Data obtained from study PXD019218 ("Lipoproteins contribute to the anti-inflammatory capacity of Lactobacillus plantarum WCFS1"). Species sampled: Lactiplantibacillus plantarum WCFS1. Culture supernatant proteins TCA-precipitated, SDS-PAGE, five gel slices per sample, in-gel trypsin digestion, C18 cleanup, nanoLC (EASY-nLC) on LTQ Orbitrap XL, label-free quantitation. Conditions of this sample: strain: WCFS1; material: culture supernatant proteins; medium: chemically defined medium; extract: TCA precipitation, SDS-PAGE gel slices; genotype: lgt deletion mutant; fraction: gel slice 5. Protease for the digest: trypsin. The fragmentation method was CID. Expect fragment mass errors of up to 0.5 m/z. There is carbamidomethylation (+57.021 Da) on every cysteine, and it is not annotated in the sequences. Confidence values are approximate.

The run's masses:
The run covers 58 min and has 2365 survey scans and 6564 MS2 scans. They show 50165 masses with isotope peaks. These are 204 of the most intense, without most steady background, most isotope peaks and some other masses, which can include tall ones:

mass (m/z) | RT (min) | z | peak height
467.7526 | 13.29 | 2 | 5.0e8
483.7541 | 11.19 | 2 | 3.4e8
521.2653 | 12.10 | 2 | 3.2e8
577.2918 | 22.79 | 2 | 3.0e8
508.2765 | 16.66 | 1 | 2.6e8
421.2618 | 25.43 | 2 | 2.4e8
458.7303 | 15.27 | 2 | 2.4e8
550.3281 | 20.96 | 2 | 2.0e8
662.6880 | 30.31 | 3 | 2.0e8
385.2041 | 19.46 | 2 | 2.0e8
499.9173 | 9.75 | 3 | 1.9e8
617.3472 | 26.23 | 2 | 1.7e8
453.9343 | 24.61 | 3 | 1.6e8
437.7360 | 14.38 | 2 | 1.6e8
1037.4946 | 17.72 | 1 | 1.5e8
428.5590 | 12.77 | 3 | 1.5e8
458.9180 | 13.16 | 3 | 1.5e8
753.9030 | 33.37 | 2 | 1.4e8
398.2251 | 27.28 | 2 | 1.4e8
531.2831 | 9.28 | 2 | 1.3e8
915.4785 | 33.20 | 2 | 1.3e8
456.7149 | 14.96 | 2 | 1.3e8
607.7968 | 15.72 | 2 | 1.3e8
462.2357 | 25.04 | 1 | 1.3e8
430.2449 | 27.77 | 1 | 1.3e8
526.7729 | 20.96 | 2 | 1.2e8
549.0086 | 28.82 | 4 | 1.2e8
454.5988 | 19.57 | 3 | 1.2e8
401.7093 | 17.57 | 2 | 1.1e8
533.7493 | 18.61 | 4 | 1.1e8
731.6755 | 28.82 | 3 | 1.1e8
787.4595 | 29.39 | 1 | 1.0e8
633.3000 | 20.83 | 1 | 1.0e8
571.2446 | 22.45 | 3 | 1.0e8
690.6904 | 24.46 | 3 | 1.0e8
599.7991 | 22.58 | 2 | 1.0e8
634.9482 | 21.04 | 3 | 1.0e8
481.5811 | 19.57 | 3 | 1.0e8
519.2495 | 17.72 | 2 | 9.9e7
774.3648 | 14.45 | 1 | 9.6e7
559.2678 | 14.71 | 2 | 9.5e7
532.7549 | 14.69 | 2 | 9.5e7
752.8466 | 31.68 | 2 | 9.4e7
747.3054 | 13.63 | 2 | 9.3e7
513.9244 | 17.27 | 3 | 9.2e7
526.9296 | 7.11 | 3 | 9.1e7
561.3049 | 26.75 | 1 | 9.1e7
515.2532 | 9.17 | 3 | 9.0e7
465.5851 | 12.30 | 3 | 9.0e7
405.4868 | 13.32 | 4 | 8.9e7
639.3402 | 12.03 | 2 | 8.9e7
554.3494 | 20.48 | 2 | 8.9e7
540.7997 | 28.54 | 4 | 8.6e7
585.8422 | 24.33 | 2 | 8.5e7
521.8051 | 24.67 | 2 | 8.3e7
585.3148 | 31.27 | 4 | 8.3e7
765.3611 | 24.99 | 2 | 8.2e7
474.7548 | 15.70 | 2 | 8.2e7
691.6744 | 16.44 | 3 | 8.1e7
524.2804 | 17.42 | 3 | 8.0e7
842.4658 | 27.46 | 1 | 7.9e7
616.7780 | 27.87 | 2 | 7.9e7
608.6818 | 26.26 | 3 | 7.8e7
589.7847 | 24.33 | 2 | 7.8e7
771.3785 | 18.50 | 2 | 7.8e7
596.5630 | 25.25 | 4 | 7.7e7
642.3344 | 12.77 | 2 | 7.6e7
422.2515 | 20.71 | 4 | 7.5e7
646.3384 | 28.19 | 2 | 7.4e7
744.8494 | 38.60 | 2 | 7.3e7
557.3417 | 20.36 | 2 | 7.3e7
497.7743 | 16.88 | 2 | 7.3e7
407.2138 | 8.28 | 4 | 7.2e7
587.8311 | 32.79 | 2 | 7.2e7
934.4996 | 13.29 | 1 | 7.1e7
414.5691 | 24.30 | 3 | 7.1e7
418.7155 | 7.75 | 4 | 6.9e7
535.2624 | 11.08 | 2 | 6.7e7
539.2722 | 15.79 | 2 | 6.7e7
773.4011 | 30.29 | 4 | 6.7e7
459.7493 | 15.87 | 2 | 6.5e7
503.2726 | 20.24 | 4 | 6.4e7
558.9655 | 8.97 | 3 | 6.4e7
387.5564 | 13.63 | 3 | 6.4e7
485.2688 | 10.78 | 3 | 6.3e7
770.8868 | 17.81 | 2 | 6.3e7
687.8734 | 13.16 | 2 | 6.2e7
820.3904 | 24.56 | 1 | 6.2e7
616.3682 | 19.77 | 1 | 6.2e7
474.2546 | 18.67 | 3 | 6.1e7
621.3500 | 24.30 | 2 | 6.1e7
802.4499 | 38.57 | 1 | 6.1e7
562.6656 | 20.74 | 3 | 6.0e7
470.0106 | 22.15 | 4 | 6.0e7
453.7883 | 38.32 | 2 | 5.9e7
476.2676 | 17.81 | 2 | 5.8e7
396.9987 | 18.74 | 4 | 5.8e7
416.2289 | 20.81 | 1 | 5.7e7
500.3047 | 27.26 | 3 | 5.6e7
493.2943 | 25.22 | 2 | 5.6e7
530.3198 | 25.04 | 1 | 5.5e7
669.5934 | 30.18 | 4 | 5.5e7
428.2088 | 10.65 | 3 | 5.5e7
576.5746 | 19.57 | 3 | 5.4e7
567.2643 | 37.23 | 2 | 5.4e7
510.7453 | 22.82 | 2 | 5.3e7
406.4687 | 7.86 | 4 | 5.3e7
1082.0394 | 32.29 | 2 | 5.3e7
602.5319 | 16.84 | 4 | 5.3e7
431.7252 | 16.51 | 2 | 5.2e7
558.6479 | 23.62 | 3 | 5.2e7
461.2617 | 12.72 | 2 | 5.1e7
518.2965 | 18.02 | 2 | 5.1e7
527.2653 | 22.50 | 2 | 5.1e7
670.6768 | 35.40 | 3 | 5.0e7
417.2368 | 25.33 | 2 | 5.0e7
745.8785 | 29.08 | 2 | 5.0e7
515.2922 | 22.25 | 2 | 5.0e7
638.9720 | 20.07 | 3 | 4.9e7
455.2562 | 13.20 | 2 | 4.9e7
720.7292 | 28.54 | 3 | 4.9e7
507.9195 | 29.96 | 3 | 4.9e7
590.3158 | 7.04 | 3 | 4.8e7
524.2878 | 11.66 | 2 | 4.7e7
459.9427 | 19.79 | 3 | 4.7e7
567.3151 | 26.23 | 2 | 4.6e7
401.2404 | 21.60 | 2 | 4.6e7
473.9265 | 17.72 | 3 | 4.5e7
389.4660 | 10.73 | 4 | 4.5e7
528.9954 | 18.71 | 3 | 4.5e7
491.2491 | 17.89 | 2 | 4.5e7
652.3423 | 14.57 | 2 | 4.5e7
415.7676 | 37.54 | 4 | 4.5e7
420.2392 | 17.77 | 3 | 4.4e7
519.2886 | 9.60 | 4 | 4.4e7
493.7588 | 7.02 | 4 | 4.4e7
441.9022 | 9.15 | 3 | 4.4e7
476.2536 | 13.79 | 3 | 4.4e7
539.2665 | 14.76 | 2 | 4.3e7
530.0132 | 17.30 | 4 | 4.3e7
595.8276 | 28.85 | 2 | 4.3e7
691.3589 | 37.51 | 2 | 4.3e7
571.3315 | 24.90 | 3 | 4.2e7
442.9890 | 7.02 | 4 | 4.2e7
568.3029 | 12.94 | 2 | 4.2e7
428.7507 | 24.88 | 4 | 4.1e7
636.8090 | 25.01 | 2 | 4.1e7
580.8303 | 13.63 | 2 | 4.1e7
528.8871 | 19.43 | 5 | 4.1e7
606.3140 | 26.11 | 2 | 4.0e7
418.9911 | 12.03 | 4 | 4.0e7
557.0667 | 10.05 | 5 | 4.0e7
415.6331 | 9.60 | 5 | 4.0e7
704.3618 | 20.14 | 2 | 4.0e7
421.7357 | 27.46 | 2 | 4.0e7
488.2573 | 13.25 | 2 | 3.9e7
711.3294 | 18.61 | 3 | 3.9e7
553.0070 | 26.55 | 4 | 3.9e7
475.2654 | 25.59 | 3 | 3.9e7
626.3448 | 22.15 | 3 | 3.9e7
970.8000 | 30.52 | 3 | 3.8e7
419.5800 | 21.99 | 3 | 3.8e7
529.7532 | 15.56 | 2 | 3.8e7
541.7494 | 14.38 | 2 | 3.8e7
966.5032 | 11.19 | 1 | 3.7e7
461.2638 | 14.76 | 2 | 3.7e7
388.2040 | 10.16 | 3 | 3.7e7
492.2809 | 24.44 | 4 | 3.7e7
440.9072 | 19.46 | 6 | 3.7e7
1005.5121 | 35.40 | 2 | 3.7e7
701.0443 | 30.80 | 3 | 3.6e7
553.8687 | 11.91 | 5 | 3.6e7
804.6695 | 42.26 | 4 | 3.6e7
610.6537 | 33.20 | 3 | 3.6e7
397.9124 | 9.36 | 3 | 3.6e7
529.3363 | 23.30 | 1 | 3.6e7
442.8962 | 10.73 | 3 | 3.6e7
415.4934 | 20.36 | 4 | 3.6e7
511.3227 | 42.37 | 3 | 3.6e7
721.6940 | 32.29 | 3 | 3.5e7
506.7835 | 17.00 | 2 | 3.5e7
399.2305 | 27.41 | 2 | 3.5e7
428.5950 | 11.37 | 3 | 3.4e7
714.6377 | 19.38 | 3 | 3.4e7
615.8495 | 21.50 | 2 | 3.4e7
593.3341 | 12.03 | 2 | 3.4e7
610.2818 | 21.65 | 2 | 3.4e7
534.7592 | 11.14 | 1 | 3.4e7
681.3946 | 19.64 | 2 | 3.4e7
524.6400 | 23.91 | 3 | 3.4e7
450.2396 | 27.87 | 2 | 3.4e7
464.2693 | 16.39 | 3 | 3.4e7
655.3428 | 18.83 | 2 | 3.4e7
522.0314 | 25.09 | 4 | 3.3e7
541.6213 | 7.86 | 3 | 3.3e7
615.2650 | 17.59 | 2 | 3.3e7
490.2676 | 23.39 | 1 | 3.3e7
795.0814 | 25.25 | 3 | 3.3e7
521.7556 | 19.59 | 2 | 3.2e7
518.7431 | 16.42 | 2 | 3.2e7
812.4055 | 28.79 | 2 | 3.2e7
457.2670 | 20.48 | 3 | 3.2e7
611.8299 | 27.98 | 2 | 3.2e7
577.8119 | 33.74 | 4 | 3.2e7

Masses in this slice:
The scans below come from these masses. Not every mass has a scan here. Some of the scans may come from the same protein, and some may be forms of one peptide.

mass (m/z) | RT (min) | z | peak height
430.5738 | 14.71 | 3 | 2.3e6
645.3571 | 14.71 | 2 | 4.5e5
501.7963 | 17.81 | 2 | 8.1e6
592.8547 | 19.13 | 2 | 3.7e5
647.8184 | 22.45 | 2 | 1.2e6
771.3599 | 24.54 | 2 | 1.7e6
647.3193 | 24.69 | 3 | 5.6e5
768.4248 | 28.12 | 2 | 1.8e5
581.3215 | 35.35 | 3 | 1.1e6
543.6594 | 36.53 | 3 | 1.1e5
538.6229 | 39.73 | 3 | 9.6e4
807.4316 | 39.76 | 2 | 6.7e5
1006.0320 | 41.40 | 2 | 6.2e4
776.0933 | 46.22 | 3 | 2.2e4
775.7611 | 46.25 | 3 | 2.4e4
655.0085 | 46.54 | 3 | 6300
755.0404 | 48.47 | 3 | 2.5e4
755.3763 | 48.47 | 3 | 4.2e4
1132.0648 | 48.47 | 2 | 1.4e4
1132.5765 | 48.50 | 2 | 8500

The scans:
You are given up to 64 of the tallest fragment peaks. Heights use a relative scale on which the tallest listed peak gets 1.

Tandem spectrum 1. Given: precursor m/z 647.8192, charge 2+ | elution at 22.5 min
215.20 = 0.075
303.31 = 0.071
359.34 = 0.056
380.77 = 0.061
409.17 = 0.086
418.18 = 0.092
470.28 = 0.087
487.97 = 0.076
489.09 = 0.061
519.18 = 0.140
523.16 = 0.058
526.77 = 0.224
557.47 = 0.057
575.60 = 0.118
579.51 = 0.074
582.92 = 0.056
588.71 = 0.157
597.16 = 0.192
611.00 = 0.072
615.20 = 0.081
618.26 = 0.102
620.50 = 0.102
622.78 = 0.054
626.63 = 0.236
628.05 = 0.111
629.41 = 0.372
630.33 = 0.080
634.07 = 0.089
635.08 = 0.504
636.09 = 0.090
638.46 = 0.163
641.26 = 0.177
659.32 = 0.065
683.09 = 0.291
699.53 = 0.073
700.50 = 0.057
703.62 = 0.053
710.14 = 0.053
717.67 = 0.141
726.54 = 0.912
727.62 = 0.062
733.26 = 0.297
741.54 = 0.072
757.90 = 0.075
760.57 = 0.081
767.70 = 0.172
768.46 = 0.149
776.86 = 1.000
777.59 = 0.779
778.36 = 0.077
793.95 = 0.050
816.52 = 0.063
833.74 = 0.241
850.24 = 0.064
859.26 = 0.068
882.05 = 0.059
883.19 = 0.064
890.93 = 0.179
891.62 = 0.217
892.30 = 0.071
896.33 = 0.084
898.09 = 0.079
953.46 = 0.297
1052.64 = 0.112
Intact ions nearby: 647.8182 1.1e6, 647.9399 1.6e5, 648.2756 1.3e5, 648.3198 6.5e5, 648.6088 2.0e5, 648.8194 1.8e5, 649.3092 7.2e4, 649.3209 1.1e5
Best match: EIVGYDVTDQR
P(correct): 99%
From: Enolase 1 (eno1, Q88YH3)
Fragment ions: 303.31 y2+, 418.18 y3+, 519.18 y4+, 618.26 y5+, 733.26 y6+, 896.33 y7+, 953.46 y8+, 1052.64 y9+, 526.77 y9++, 659.32 b6-H2O+, 215.20 a2+

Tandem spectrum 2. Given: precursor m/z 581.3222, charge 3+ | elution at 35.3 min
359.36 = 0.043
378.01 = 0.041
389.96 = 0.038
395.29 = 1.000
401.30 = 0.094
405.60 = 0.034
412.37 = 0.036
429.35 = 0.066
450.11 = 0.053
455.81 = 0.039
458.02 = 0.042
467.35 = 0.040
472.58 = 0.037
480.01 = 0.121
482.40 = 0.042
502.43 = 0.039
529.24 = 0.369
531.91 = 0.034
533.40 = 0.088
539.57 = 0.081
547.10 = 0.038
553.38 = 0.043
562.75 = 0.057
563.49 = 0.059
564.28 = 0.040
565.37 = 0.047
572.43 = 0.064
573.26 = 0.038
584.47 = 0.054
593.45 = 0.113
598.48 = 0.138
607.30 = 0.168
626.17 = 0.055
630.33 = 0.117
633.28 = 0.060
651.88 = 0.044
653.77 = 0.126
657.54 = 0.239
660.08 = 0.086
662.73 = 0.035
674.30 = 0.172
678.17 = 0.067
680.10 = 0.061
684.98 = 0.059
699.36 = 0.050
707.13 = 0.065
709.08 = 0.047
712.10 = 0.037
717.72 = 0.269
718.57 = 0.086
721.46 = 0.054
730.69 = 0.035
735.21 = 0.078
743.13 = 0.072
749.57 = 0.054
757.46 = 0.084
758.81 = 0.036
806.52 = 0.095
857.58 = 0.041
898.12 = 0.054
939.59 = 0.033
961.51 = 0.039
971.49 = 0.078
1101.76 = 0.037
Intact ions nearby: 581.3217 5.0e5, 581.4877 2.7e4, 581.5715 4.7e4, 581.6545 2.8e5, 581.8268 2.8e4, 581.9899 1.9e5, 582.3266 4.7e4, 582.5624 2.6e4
Best match: KTLDLGEAGDNVGALLR
P(correct): 65%
From: Elongation factor Tu (tuf, Q88VE0), if the peptide is right
Fragment ions: 401.30 y3+, 529.24 y5+, 857.58 y8+, 429.35 y8++, 757.46 b7+, 607.30 b12++, 553.38 b5-H2O+, 598.48 b12-H2O++

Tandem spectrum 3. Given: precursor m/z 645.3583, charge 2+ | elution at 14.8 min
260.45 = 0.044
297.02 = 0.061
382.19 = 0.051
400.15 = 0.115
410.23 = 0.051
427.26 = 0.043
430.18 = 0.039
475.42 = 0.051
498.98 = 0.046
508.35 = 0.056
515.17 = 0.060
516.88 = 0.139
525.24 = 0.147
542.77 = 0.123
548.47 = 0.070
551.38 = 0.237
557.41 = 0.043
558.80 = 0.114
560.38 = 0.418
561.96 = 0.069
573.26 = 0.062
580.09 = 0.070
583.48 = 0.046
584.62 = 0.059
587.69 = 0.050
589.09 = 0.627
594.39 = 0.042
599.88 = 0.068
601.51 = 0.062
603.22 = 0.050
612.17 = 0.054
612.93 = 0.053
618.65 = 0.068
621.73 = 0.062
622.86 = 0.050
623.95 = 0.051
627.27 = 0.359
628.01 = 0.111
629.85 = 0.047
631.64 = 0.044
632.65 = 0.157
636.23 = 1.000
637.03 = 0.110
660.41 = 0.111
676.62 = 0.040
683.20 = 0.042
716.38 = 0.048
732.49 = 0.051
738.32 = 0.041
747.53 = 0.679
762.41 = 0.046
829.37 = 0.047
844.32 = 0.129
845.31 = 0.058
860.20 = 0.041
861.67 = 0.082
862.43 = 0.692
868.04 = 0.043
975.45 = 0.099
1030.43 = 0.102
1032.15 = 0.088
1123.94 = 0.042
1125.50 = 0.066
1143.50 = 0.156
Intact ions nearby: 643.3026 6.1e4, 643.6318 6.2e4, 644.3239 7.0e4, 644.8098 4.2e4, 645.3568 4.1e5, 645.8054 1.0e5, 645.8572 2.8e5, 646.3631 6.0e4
Best match: IGSGLDSANSKLK
P(correct): 99%
From: Transport protein, MMPL family (lp_0295, F9UTQ0)
Fragment ions: 475.42 y4+, 660.41 y6+, 747.53 y7+, 862.43 y8+, 975.45 y9+, 516.88 y10++, 560.38 y11++, 1030.43 b11+, 1143.50 b12+, 844.32 y8-H2O+, 551.38 y11-H2O++, 297.02 b4-H2O+, 410.23 b5-H2O+, 525.24 b6-H2O+, 612.17 b7-H2O+, 683.20 b8-H2O+, 1125.50 b12-H2O+, 400.15 a5+, 515.17 a6+, 589.09 y5+ or y12++, 636.23 prec-H2O++

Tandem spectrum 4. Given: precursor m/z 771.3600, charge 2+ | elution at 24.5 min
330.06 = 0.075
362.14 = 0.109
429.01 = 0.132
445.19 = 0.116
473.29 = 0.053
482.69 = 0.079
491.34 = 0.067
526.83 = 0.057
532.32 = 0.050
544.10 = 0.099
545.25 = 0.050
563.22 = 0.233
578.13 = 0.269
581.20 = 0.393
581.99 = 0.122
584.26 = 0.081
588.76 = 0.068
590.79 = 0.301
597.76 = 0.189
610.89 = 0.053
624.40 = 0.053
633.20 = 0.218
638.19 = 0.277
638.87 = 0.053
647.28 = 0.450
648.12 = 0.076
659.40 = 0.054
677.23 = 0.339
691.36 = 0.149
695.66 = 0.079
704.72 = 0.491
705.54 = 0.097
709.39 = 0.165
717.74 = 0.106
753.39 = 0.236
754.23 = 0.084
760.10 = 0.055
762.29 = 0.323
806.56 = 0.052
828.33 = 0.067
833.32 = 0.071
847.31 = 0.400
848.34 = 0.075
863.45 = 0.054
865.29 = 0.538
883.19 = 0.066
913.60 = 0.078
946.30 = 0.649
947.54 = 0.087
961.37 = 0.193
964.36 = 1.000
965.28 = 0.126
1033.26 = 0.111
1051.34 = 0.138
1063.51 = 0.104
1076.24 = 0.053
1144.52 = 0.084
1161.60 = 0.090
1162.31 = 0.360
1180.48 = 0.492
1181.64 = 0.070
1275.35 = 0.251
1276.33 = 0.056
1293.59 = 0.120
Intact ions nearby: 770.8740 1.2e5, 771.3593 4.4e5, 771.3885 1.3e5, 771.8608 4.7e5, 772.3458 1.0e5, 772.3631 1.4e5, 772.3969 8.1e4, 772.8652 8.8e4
Best match: EGGHTVGAGVVSEIDD
P(correct): 99%
From: Elongation factor Tu (tuf, Q88VE0)
Fragment ions: 362.14 y3+, 578.13 y5+, 677.23 y6+, 833.32 y8+, 961.37 y10+, 1161.60 y12+, 581.20 b6+, 638.19 b7+, 865.29 b10+, 964.36 b11+, 482.69 b11++, 1051.34 b12+, 1180.48 b13+, 590.79 b13++, 1293.59 b14+, 647.28 b14++, 704.72 b15++, 563.22 b6-H2O+, 847.31 b10-H2O+, 946.30 b11-H2O+, 762.29 prec-H2O++, 965.28 b11+ isotope, 1181.64 b13+ isotope

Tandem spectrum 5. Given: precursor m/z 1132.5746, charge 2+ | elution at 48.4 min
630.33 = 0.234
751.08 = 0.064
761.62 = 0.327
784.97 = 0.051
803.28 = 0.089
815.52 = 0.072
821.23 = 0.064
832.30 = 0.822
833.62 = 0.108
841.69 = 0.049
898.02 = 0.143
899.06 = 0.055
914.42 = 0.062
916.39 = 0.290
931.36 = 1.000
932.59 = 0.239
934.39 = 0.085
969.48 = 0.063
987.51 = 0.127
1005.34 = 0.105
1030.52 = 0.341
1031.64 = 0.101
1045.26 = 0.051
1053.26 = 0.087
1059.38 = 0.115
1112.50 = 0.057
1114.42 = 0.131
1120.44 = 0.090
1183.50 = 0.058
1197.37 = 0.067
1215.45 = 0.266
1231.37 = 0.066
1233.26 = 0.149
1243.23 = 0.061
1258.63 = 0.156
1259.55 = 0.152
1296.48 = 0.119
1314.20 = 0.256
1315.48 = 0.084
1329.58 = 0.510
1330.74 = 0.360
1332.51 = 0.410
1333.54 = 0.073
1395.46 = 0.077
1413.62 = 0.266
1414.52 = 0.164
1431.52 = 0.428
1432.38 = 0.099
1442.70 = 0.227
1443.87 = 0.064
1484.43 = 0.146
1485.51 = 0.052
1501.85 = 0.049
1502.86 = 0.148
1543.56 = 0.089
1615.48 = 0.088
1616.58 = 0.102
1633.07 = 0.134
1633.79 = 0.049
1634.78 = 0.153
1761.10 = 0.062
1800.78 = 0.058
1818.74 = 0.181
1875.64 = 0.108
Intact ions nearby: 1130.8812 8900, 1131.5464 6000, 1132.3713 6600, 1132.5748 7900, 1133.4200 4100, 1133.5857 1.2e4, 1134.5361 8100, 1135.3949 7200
Best match: SGETEDTTIADLVVAMNAGQIK picked at isotope +1
P(correct): 99%
From: Enolase 1 (eno1, Q88YH3)
Fragment ions: 630.33 y6+, 832.30 y8+, 931.36 y9+, 1030.52 y10+, 1258.63 y12+, 1329.58 y13+, 1442.70 y14+, 821.23 b8+, 934.39 b9+, 1005.34 b10+, 1120.44 b11+, 1332.51 b13+, 1431.52 b14+, 1633.79 b16+, 1818.74 b18+, 1875.64 b19+, 914.42 y9-NH3+, 803.28 b8-H2O+, 916.39 b9-H2O+, 1215.45 b12-H2O+, 1413.62 b14-H2O+, 1800.78 b18-H2O+, 1031.64 y10+ isotope, 1259.55 y12+ isotope, 1330.74 y13+ isotope, 1333.54 b13+ isotope, 1414.52 b14-H2O+ isotope, 1432.38 b14+ isotope, 1443.87 y14+ isotope

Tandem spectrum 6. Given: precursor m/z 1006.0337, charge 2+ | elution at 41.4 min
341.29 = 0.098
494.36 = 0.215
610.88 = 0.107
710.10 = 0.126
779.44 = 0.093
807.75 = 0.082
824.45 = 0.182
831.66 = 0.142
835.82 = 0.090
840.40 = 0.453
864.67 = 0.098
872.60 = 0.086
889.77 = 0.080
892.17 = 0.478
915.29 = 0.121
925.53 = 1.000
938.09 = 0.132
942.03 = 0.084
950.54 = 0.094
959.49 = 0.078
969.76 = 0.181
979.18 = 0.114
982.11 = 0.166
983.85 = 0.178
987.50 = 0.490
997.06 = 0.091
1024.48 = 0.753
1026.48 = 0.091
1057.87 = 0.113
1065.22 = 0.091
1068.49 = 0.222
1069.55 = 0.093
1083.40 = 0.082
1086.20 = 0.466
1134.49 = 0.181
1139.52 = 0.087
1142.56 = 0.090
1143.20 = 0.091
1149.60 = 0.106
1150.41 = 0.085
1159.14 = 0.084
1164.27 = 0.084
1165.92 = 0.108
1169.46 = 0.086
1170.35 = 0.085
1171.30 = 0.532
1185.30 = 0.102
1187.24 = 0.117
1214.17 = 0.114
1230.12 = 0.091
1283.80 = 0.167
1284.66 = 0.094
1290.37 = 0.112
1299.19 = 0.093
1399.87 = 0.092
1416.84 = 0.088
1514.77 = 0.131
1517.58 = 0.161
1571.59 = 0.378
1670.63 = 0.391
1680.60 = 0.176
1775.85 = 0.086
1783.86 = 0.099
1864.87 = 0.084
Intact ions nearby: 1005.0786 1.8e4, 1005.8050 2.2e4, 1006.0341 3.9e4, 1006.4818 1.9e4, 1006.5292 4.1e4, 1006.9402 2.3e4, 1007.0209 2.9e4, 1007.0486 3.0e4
Best match: VQIVGDDLFVTNTDYLAK
P(correct): 99%
From: Enolase 1 (eno1, Q88YH3)
Fragment ions: 494.36 y4+, 824.45 y7+, 925.53 y8+, 1024.48 y9+, 1171.30 y10+, 1514.77 y13+, 1571.59 y14+, 1670.63 y15+, 835.82 y15++, 1783.86 y16+, 892.17 y16++, 341.29 b3+, 840.40 b8+, 987.50 b9+, 1086.20 b10+, 1517.58 b14+, 1680.60 b15+, 1864.87 b17+, 1068.49 b10-H2O+, 1169.46 b11-H2O+, 1775.85 b16-H2O+, 959.49 a9+, 710.10 y6+ or b7-NH3+, 997.06 prec-H2O++, 1069.55 b10-H2O+ isotope

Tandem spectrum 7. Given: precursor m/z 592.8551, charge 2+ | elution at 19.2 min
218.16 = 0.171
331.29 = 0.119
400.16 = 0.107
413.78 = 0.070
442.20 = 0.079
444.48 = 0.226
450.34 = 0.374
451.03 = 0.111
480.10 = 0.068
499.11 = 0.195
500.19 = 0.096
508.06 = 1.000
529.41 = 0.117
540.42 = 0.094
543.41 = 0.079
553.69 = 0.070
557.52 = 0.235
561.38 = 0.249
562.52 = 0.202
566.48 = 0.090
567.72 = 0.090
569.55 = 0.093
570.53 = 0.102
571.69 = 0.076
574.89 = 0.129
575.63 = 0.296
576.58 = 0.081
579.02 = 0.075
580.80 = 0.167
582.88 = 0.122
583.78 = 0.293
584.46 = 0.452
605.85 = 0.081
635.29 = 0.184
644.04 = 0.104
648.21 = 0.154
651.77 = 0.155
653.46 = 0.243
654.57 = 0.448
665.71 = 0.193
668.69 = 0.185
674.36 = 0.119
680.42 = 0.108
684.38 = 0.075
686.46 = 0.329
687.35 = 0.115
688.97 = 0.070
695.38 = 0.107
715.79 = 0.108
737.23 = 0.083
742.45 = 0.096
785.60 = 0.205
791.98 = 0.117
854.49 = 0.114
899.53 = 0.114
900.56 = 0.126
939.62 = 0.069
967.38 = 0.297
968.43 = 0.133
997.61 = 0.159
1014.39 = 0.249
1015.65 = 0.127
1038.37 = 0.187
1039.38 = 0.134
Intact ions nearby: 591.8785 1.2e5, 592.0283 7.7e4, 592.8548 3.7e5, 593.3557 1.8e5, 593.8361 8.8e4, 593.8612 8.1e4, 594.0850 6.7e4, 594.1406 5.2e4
Best match: AVDNVNKLIAK
P(correct): 99%
From: Enolase 1 (eno1, Q88YH3)
Fragment ions: 218.16 y2+, 331.29 y3+, 686.46 y6+, 785.60 y7+, 899.53 y8+, 450.34 y8++, 1014.39 y9+, 508.06 y9++, 557.52 y10++, 400.16 b4+, 499.11 b5+, 854.49 b8+, 967.38 b9+, 1038.37 b10+, 939.62 a9+, 583.78 prec-H2O++, 687.35 y6+ isotope, 968.43 b9+ isotope, 1039.38 b10+ isotope

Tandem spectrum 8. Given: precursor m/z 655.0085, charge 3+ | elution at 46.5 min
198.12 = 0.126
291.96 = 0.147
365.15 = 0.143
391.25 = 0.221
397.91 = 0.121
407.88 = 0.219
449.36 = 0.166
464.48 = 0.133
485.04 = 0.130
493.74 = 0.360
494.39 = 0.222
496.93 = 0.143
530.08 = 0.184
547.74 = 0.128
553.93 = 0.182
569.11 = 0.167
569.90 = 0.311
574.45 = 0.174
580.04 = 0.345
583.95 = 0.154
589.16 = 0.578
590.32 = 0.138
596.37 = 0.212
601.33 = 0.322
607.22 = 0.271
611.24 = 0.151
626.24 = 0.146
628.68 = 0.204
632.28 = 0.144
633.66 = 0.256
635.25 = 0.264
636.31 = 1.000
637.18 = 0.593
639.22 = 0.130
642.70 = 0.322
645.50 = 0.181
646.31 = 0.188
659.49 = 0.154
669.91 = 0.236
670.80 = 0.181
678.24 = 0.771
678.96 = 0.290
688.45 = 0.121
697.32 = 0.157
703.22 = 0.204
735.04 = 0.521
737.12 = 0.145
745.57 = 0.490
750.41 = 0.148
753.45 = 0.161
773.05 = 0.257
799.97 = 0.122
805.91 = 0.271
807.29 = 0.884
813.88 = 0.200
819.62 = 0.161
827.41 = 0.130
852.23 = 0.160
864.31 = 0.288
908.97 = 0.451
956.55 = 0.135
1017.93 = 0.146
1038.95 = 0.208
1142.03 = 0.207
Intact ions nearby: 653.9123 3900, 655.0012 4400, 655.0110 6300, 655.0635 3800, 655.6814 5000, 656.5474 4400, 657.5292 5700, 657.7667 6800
Best match: VNQIGTLTETVEAIEM[+15.9949]AK
P(correct): 90%
From: Enolase 1 (eno1, Q88YH3)
Fragment ions: 365.15 y3+, 607.22 y5+, 678.24 y6+, 807.29 y7+, 827.41 b8+, 956.55 b9+, 678.96 b13++, 735.04 b14++, 799.97 b15++, 908.97 b17++, 569.90 b11-H2O++, 669.91 b13-H2O++, 864.31 b16-H2O++

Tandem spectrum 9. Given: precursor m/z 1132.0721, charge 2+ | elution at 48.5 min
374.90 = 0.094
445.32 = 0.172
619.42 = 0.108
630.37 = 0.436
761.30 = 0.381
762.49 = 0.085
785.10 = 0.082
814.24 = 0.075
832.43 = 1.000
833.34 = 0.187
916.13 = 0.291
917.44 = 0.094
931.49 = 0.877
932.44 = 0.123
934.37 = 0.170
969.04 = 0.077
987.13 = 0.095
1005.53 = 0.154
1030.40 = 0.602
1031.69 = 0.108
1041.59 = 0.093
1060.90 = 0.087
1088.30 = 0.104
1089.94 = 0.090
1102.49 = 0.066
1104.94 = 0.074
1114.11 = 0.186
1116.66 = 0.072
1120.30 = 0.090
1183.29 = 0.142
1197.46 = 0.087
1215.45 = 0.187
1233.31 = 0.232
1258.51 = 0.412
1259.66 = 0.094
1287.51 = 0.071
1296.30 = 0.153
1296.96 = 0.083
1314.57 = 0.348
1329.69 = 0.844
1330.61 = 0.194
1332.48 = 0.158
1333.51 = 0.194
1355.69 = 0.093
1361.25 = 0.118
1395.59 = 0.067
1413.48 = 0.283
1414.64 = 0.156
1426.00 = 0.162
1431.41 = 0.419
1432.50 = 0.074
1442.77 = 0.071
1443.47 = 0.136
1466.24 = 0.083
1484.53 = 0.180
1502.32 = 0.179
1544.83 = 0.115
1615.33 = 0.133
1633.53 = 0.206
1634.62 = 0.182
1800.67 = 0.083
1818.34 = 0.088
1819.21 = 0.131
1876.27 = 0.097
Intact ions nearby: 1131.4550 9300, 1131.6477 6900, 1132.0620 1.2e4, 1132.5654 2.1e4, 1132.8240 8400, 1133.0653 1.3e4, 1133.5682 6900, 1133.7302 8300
Best match: SGETEDTTIADLVVAMNAGQIK
P(correct): 99%
From: Enolase 1 (eno1, Q88YH3)
Fragment ions: 445.32 y4+, 630.37 y6+, 761.30 y7+, 832.43 y8+, 931.49 y9+, 1030.40 y10+, 1258.51 y12+, 1329.69 y13+, 1442.77 y14+, 374.90 b4+, 934.37 b9+, 1005.53 b10+, 1120.30 b11+, 1233.31 b12+, 1332.48 b13+, 1431.41 b14+, 1633.53 b16+, 814.24 y8-H2O+, 916.13 b9-H2O+, 1102.49 b11-H2O+, 1215.45 b12-H2O+, 1314.57 b13-H2O+, 1413.48 b14-H2O+, 1484.53 b15-H2O+, 1800.67 b18-H2O+, 762.49 y7+ isotope, 833.34 y8+ isotope, 932.44 y9+ isotope, 1259.66 y12+ isotope, 1330.61 y13+ isotope, 1414.64 b14-H2O+ isotope, 1432.50 b14+ isotope, 1634.62 b16+ isotope

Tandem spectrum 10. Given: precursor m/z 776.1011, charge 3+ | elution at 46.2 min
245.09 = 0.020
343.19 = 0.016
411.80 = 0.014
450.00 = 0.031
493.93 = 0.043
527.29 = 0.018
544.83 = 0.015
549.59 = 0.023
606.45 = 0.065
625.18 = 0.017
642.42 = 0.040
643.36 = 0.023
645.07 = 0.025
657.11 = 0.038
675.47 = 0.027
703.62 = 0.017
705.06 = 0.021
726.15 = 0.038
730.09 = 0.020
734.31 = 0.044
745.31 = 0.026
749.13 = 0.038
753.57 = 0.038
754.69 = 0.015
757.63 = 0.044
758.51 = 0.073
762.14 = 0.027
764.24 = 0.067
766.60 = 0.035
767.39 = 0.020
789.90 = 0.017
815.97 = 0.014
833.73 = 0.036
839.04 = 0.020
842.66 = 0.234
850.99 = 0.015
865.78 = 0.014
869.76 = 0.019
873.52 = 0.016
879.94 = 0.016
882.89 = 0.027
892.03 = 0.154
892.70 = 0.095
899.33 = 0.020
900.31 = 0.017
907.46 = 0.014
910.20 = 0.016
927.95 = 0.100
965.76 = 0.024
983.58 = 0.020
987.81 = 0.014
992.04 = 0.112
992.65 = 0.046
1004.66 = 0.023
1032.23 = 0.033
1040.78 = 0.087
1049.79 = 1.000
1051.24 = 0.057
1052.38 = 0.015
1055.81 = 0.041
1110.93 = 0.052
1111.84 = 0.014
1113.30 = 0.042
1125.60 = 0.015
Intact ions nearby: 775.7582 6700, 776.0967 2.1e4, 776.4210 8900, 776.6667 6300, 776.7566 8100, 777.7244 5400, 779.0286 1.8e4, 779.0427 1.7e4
Best match: NLDEAVEELTLISGQKPLVTR picked at isotope +1
P(correct): 98%
From: Large ribosomal subunit protein uL5 (rplE, Q88XX4)
Fragment ions: 606.45 y11++, 657.11 y12++, 842.66 y15++, 892.03 y16++, 927.95 y17++, 992.04 y18++, 1049.79 y19++, 642.42 b6+, 1040.78 y19-H2O++

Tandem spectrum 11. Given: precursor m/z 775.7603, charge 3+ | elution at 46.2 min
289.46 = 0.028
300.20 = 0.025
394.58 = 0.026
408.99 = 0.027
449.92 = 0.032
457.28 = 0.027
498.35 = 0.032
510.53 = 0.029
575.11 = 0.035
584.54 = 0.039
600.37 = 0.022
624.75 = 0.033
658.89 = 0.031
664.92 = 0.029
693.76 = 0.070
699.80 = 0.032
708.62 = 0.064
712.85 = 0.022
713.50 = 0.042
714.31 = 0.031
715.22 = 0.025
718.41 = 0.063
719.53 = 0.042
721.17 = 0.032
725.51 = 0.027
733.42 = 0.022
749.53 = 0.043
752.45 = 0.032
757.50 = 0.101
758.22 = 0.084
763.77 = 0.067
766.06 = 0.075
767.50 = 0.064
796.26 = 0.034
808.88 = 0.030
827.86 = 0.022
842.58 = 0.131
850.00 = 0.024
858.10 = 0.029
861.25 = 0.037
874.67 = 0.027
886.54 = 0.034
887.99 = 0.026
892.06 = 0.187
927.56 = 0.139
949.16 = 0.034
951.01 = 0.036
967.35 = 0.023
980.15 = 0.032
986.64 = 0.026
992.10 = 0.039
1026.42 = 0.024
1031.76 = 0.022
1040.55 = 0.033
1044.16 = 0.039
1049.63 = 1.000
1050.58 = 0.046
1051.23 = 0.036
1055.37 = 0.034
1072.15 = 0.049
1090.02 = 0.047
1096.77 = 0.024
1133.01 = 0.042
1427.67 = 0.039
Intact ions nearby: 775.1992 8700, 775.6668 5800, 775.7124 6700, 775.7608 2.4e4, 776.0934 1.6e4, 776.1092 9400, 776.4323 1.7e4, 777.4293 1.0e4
Best match: NLDEAVEELTLISGQKPLVTR
P(correct): 90%
From: Large ribosomal subunit protein uL5 (rplE, Q88XX4)
Fragment ions: 842.58 y15++, 892.06 y16++, 927.56 y17++, 992.10 y18++, 1049.63 y19++, 1427.67 b13+

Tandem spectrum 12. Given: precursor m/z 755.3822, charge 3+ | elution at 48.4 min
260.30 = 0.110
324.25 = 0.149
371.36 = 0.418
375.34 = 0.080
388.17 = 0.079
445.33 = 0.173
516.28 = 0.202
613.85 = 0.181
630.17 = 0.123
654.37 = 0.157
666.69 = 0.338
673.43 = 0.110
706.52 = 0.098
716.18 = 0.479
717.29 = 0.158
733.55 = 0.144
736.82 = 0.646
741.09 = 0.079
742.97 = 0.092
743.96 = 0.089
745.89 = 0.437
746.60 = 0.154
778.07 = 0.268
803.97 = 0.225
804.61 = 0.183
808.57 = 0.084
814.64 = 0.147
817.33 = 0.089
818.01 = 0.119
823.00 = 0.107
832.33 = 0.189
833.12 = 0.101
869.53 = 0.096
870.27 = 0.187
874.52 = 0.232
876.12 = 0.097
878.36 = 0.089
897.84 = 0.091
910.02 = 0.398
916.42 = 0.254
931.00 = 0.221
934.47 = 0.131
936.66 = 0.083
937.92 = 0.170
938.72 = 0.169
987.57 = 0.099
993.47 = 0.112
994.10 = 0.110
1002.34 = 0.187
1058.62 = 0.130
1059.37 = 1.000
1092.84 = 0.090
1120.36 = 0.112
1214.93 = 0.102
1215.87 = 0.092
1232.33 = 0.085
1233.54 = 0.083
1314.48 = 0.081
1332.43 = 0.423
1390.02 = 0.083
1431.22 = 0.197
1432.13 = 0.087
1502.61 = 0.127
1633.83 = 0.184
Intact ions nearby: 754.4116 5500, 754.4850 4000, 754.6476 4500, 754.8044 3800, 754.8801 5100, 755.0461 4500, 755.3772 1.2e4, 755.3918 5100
Best match: SGETEDTTIADLVVAMNAGQIK picked at isotope +1
P(correct): 99%
From: Enolase 1 (eno1, Q88YH3)
Fragment ions: 260.30 y2+, 388.17 y3+, 445.33 y4+, 516.28 y5+, 832.33 y8+, 823.00 y16++, 375.34 b4+, 934.47 b9+, 1120.36 b11+, 1332.43 b13+, 666.69 b13++, 716.18 b14++, 1502.61 b15+, 1633.83 b16+, 817.33 b16++, 874.52 b17++, 910.02 b18++, 1002.34 b20++, 1059.37 b21++, 916.42 b9-H2O+, 1314.48 b13-H2O+, 742.97 b15-H2O++, 808.57 b16-H2O++, 993.47 b20-H2O++, 630.17 y6+ or y12++

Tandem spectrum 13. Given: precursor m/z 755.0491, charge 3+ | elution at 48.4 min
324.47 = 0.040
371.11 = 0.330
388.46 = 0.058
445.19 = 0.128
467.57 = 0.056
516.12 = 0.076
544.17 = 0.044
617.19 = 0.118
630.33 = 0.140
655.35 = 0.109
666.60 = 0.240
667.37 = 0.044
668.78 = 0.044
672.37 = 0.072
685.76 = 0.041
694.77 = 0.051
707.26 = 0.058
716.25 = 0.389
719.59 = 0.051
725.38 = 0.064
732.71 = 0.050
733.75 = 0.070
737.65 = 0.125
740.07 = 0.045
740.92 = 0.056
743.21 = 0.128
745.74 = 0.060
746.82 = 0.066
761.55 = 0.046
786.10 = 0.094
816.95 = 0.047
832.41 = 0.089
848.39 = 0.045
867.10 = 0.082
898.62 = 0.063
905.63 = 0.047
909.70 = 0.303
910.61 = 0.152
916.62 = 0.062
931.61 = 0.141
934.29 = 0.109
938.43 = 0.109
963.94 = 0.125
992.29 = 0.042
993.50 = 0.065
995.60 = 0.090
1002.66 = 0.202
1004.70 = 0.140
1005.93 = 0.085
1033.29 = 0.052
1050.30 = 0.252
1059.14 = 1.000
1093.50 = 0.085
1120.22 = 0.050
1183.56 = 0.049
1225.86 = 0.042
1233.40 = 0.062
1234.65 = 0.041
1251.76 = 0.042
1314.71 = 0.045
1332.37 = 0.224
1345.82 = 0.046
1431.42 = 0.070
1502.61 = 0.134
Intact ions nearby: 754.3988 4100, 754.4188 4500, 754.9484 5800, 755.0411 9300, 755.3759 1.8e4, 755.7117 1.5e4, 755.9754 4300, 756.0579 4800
The same neutral mass as scan 9, in a different charge state and at about the same time. Recurring here: that scan's b9+, b11+, b12+, b13+, y4+, y6+, y8+ and y9+.
Best match: SGETEDTTIADLVVAMNAGQIK
P(correct): 99%
From: Enolase 1 (eno1, Q88YH3)
Fragment ions: 445.19 y4+, 630.33 y6+, 832.41 y8+, 931.61 y9+, 995.60 y19++, 934.29 b9+, 1120.22 b11+, 1233.40 b12+, 617.19 b12++, 1332.37 b13+, 666.60 b13++, 716.25 b14++, 1502.61 b15+, 909.70 b18++, 938.43 b19++, 1002.66 b20++, 1059.14 b21++, 371.11 y3-NH3+, 707.26 b14-H2O++, 993.50 b20-H2O++

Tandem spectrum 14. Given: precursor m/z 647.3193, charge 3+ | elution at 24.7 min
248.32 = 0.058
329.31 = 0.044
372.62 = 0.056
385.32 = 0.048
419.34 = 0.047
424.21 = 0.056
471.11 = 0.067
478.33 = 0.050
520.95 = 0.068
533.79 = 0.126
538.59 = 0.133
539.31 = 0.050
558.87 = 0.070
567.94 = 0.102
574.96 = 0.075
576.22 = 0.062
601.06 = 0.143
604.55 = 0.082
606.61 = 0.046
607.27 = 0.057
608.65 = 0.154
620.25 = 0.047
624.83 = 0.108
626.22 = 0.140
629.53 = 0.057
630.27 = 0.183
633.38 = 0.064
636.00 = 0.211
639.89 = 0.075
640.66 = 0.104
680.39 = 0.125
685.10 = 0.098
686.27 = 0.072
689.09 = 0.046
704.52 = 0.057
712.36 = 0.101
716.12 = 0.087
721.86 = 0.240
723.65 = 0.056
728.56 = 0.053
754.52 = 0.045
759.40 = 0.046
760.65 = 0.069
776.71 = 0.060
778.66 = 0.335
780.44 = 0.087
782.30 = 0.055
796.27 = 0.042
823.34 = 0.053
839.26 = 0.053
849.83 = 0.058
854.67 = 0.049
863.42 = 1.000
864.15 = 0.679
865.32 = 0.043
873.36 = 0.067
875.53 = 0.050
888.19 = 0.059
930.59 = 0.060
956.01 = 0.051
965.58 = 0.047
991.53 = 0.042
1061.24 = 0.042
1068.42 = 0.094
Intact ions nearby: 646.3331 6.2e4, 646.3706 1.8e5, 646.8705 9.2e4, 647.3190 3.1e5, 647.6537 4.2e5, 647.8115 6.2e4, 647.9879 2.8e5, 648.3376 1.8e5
Best match: TIGIIYTTSDHGGEYNAK
P(correct): 90%
From: ABC transporter, substrate binding protein (lp_2541, F9UR61)
Fragment ions: 875.53 y8+, 539.31 y10++, 640.66 y12++, 721.86 y13++, 778.66 y14++, 385.32 b4+, 630.27 b12++, 863.42 b8+ or y16++

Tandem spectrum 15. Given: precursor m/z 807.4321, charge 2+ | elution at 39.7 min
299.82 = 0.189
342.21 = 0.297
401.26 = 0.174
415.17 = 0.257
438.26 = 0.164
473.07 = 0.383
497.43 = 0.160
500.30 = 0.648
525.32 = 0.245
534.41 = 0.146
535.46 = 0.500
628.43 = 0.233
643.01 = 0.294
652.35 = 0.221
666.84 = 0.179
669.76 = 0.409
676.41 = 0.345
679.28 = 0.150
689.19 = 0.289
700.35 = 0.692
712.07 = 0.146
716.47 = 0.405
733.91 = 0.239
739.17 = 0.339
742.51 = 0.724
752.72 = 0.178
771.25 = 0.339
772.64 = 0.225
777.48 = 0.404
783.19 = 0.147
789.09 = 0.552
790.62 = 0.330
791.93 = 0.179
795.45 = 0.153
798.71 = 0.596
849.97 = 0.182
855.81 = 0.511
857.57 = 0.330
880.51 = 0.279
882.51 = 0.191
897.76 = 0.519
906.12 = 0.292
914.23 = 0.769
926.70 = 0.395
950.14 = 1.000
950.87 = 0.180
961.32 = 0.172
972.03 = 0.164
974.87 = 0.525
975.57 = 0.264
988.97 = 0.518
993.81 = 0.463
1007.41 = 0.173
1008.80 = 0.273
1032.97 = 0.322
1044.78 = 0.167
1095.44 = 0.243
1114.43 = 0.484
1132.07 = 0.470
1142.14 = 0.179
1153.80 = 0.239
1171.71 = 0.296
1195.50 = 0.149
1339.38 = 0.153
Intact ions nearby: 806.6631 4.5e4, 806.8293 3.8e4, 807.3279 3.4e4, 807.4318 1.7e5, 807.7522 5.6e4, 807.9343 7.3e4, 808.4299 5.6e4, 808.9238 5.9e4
Best match: TLDLGEAGDNVGALLR
P(correct): 99%
From: Elongation factor Tu (tuf, Q88VE0)
Fragment ions: 401.26 y3+, 628.43 y6+, 742.51 y7+, 857.57 y8+, 914.23 y9+, 1114.43 y11+, 1171.71 y12+, 643.01 y13++, 500.30 b5+, 700.35 b7+, 1195.50 b13-H2O+, 415.17 a4+, 798.71 prec-H2O++

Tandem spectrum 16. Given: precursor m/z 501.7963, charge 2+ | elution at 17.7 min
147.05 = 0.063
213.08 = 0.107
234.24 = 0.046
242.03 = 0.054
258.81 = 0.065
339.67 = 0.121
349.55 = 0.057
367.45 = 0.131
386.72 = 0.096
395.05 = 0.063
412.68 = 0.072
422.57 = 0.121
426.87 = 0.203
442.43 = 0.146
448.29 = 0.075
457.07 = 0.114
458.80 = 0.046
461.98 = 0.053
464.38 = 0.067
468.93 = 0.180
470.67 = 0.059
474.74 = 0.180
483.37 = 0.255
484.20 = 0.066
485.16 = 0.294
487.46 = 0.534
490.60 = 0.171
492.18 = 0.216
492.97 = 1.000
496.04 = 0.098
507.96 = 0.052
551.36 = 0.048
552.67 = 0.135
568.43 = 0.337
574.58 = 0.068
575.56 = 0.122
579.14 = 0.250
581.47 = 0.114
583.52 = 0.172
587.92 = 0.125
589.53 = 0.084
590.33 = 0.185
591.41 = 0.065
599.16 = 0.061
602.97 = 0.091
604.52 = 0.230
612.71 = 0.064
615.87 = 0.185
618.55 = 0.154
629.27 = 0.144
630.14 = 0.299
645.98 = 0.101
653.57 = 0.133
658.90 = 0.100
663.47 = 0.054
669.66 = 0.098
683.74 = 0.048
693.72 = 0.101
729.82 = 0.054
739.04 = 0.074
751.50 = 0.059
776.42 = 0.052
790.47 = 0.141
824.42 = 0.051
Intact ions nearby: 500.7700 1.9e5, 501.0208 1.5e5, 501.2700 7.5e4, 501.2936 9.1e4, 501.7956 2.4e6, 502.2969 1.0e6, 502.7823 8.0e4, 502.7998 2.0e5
Best match: VLTVPTGTKS
P(correct): 90%
From: Extracellular protein, membrane-anchored (lp_1357, F9UNC2)
Fragment ions: 234.24 y2+, 590.33 y6+, 790.47 y8+, 213.08 b2+, 751.50 b8-H2O+, 492.97 prec-H2O++, 591.41 y6+ isotope

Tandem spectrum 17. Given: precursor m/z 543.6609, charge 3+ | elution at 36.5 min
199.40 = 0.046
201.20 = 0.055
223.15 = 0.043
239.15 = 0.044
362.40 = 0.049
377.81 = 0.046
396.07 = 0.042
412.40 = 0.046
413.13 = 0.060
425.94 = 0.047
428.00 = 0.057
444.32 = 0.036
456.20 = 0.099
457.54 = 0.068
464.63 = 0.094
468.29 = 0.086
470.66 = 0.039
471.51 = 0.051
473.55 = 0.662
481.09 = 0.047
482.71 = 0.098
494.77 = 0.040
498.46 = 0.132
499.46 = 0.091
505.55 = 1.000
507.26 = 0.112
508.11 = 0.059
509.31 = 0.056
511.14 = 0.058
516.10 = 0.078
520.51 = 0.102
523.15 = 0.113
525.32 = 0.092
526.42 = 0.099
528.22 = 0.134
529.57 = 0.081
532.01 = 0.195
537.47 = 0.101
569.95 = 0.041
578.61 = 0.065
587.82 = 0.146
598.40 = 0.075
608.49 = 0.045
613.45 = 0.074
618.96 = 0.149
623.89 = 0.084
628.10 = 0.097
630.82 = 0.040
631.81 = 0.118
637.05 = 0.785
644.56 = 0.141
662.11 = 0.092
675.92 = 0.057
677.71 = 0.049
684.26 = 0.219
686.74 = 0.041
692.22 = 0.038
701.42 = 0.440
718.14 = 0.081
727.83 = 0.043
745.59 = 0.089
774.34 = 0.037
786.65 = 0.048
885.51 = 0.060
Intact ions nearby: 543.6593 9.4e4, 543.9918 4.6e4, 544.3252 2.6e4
Best match: DLKVIDSLTKQLQK
P(correct): 90%
From: Transport protein, MMPL family (lp_0295, F9UTQ0)
Fragment ions: 644.56 y5+, 745.59 y6+, 473.55 y8++, 587.82 y10++, 637.05 y11++, 701.42 y12++, 505.55 y13+++, 456.20 b4+, 684.26 b6+, 628.10 y11-H2O++, 201.20 a2+

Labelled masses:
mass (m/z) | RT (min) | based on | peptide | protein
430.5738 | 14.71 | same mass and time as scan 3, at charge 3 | IGSGLDSANSKLK | Transport protein, MMPL family (F9UTQ0)
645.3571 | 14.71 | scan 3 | IGSGLDSANSKLK | Transport protein, MMPL family (F9UTQ0)
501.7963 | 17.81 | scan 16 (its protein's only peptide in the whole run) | VLTVPTGTKS | Extracellular protein, membrane-anchored (F9UNC2) (rests on one peptide)
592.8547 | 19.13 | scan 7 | AVDNVNKLIAK | eno1
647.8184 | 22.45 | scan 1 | EIVGYDVTDQR | eno1
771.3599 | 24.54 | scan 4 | EGGHTVGAGVVSEIDD | tuf
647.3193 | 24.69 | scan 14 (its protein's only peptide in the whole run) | TIGIIYTTSDHGGEYNAK | ABC transporter, substrate binding protein (F9UR61) (rests on one peptide)
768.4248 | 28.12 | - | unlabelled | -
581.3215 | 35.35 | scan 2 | KTLDLGEAGDNVGALLR (uncertain) | tuf, if the peptide is right
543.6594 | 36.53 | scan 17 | DLKVIDSLTKQLQK | Transport protein, MMPL family (F9UTQ0)
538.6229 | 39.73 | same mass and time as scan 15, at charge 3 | TLDLGEAGDNVGALLR | tuf
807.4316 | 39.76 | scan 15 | TLDLGEAGDNVGALLR | tuf
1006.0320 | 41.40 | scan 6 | VQIVGDDLFVTNTDYLAK | eno1
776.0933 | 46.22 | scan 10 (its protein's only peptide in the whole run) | NLDEAVEELTLISGQKPLVTR picked at isotope +1 | rplE (rests on one peptide)
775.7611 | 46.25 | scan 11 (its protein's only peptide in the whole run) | NLDEAVEELTLISGQKPLVTR | rplE (rests on one peptide)
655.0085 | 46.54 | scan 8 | VNQIGTLTETVEAIEM[+15.9949]AK | eno1
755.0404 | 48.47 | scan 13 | SGETEDTTIADLVVAMNAGQIK | eno1
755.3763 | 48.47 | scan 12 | SGETEDTTIADLVVAMNAGQIK picked at isotope +1 | eno1
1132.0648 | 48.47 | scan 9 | SGETEDTTIADLVVAMNAGQIK | eno1
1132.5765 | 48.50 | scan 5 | SGETEDTTIADLVVAMNAGQIK picked at isotope +1 | eno1

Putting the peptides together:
- Scans 1, 5, 6, 7, 8, 9, 12 and 13: 5 peptides of Enolase 1 (eno1, Q88YH3). These scans cover residues 67-88, 312-329, 343-360 and 372-393 of its 442 residues.
- Scans 3 and 17: 2 peptides of Transport protein, MMPL family (lp_0295, F9UTQ0). These scans cover residues 433-446 and 490-502 of its 1377 residues.
- Scans 4 and 15: 2 peptides of Elongation factor Tu (tuf, Q88VE0). These scans cover residues 266-281 and 380-395 of its 395 residues. Scan 2 may belong here too.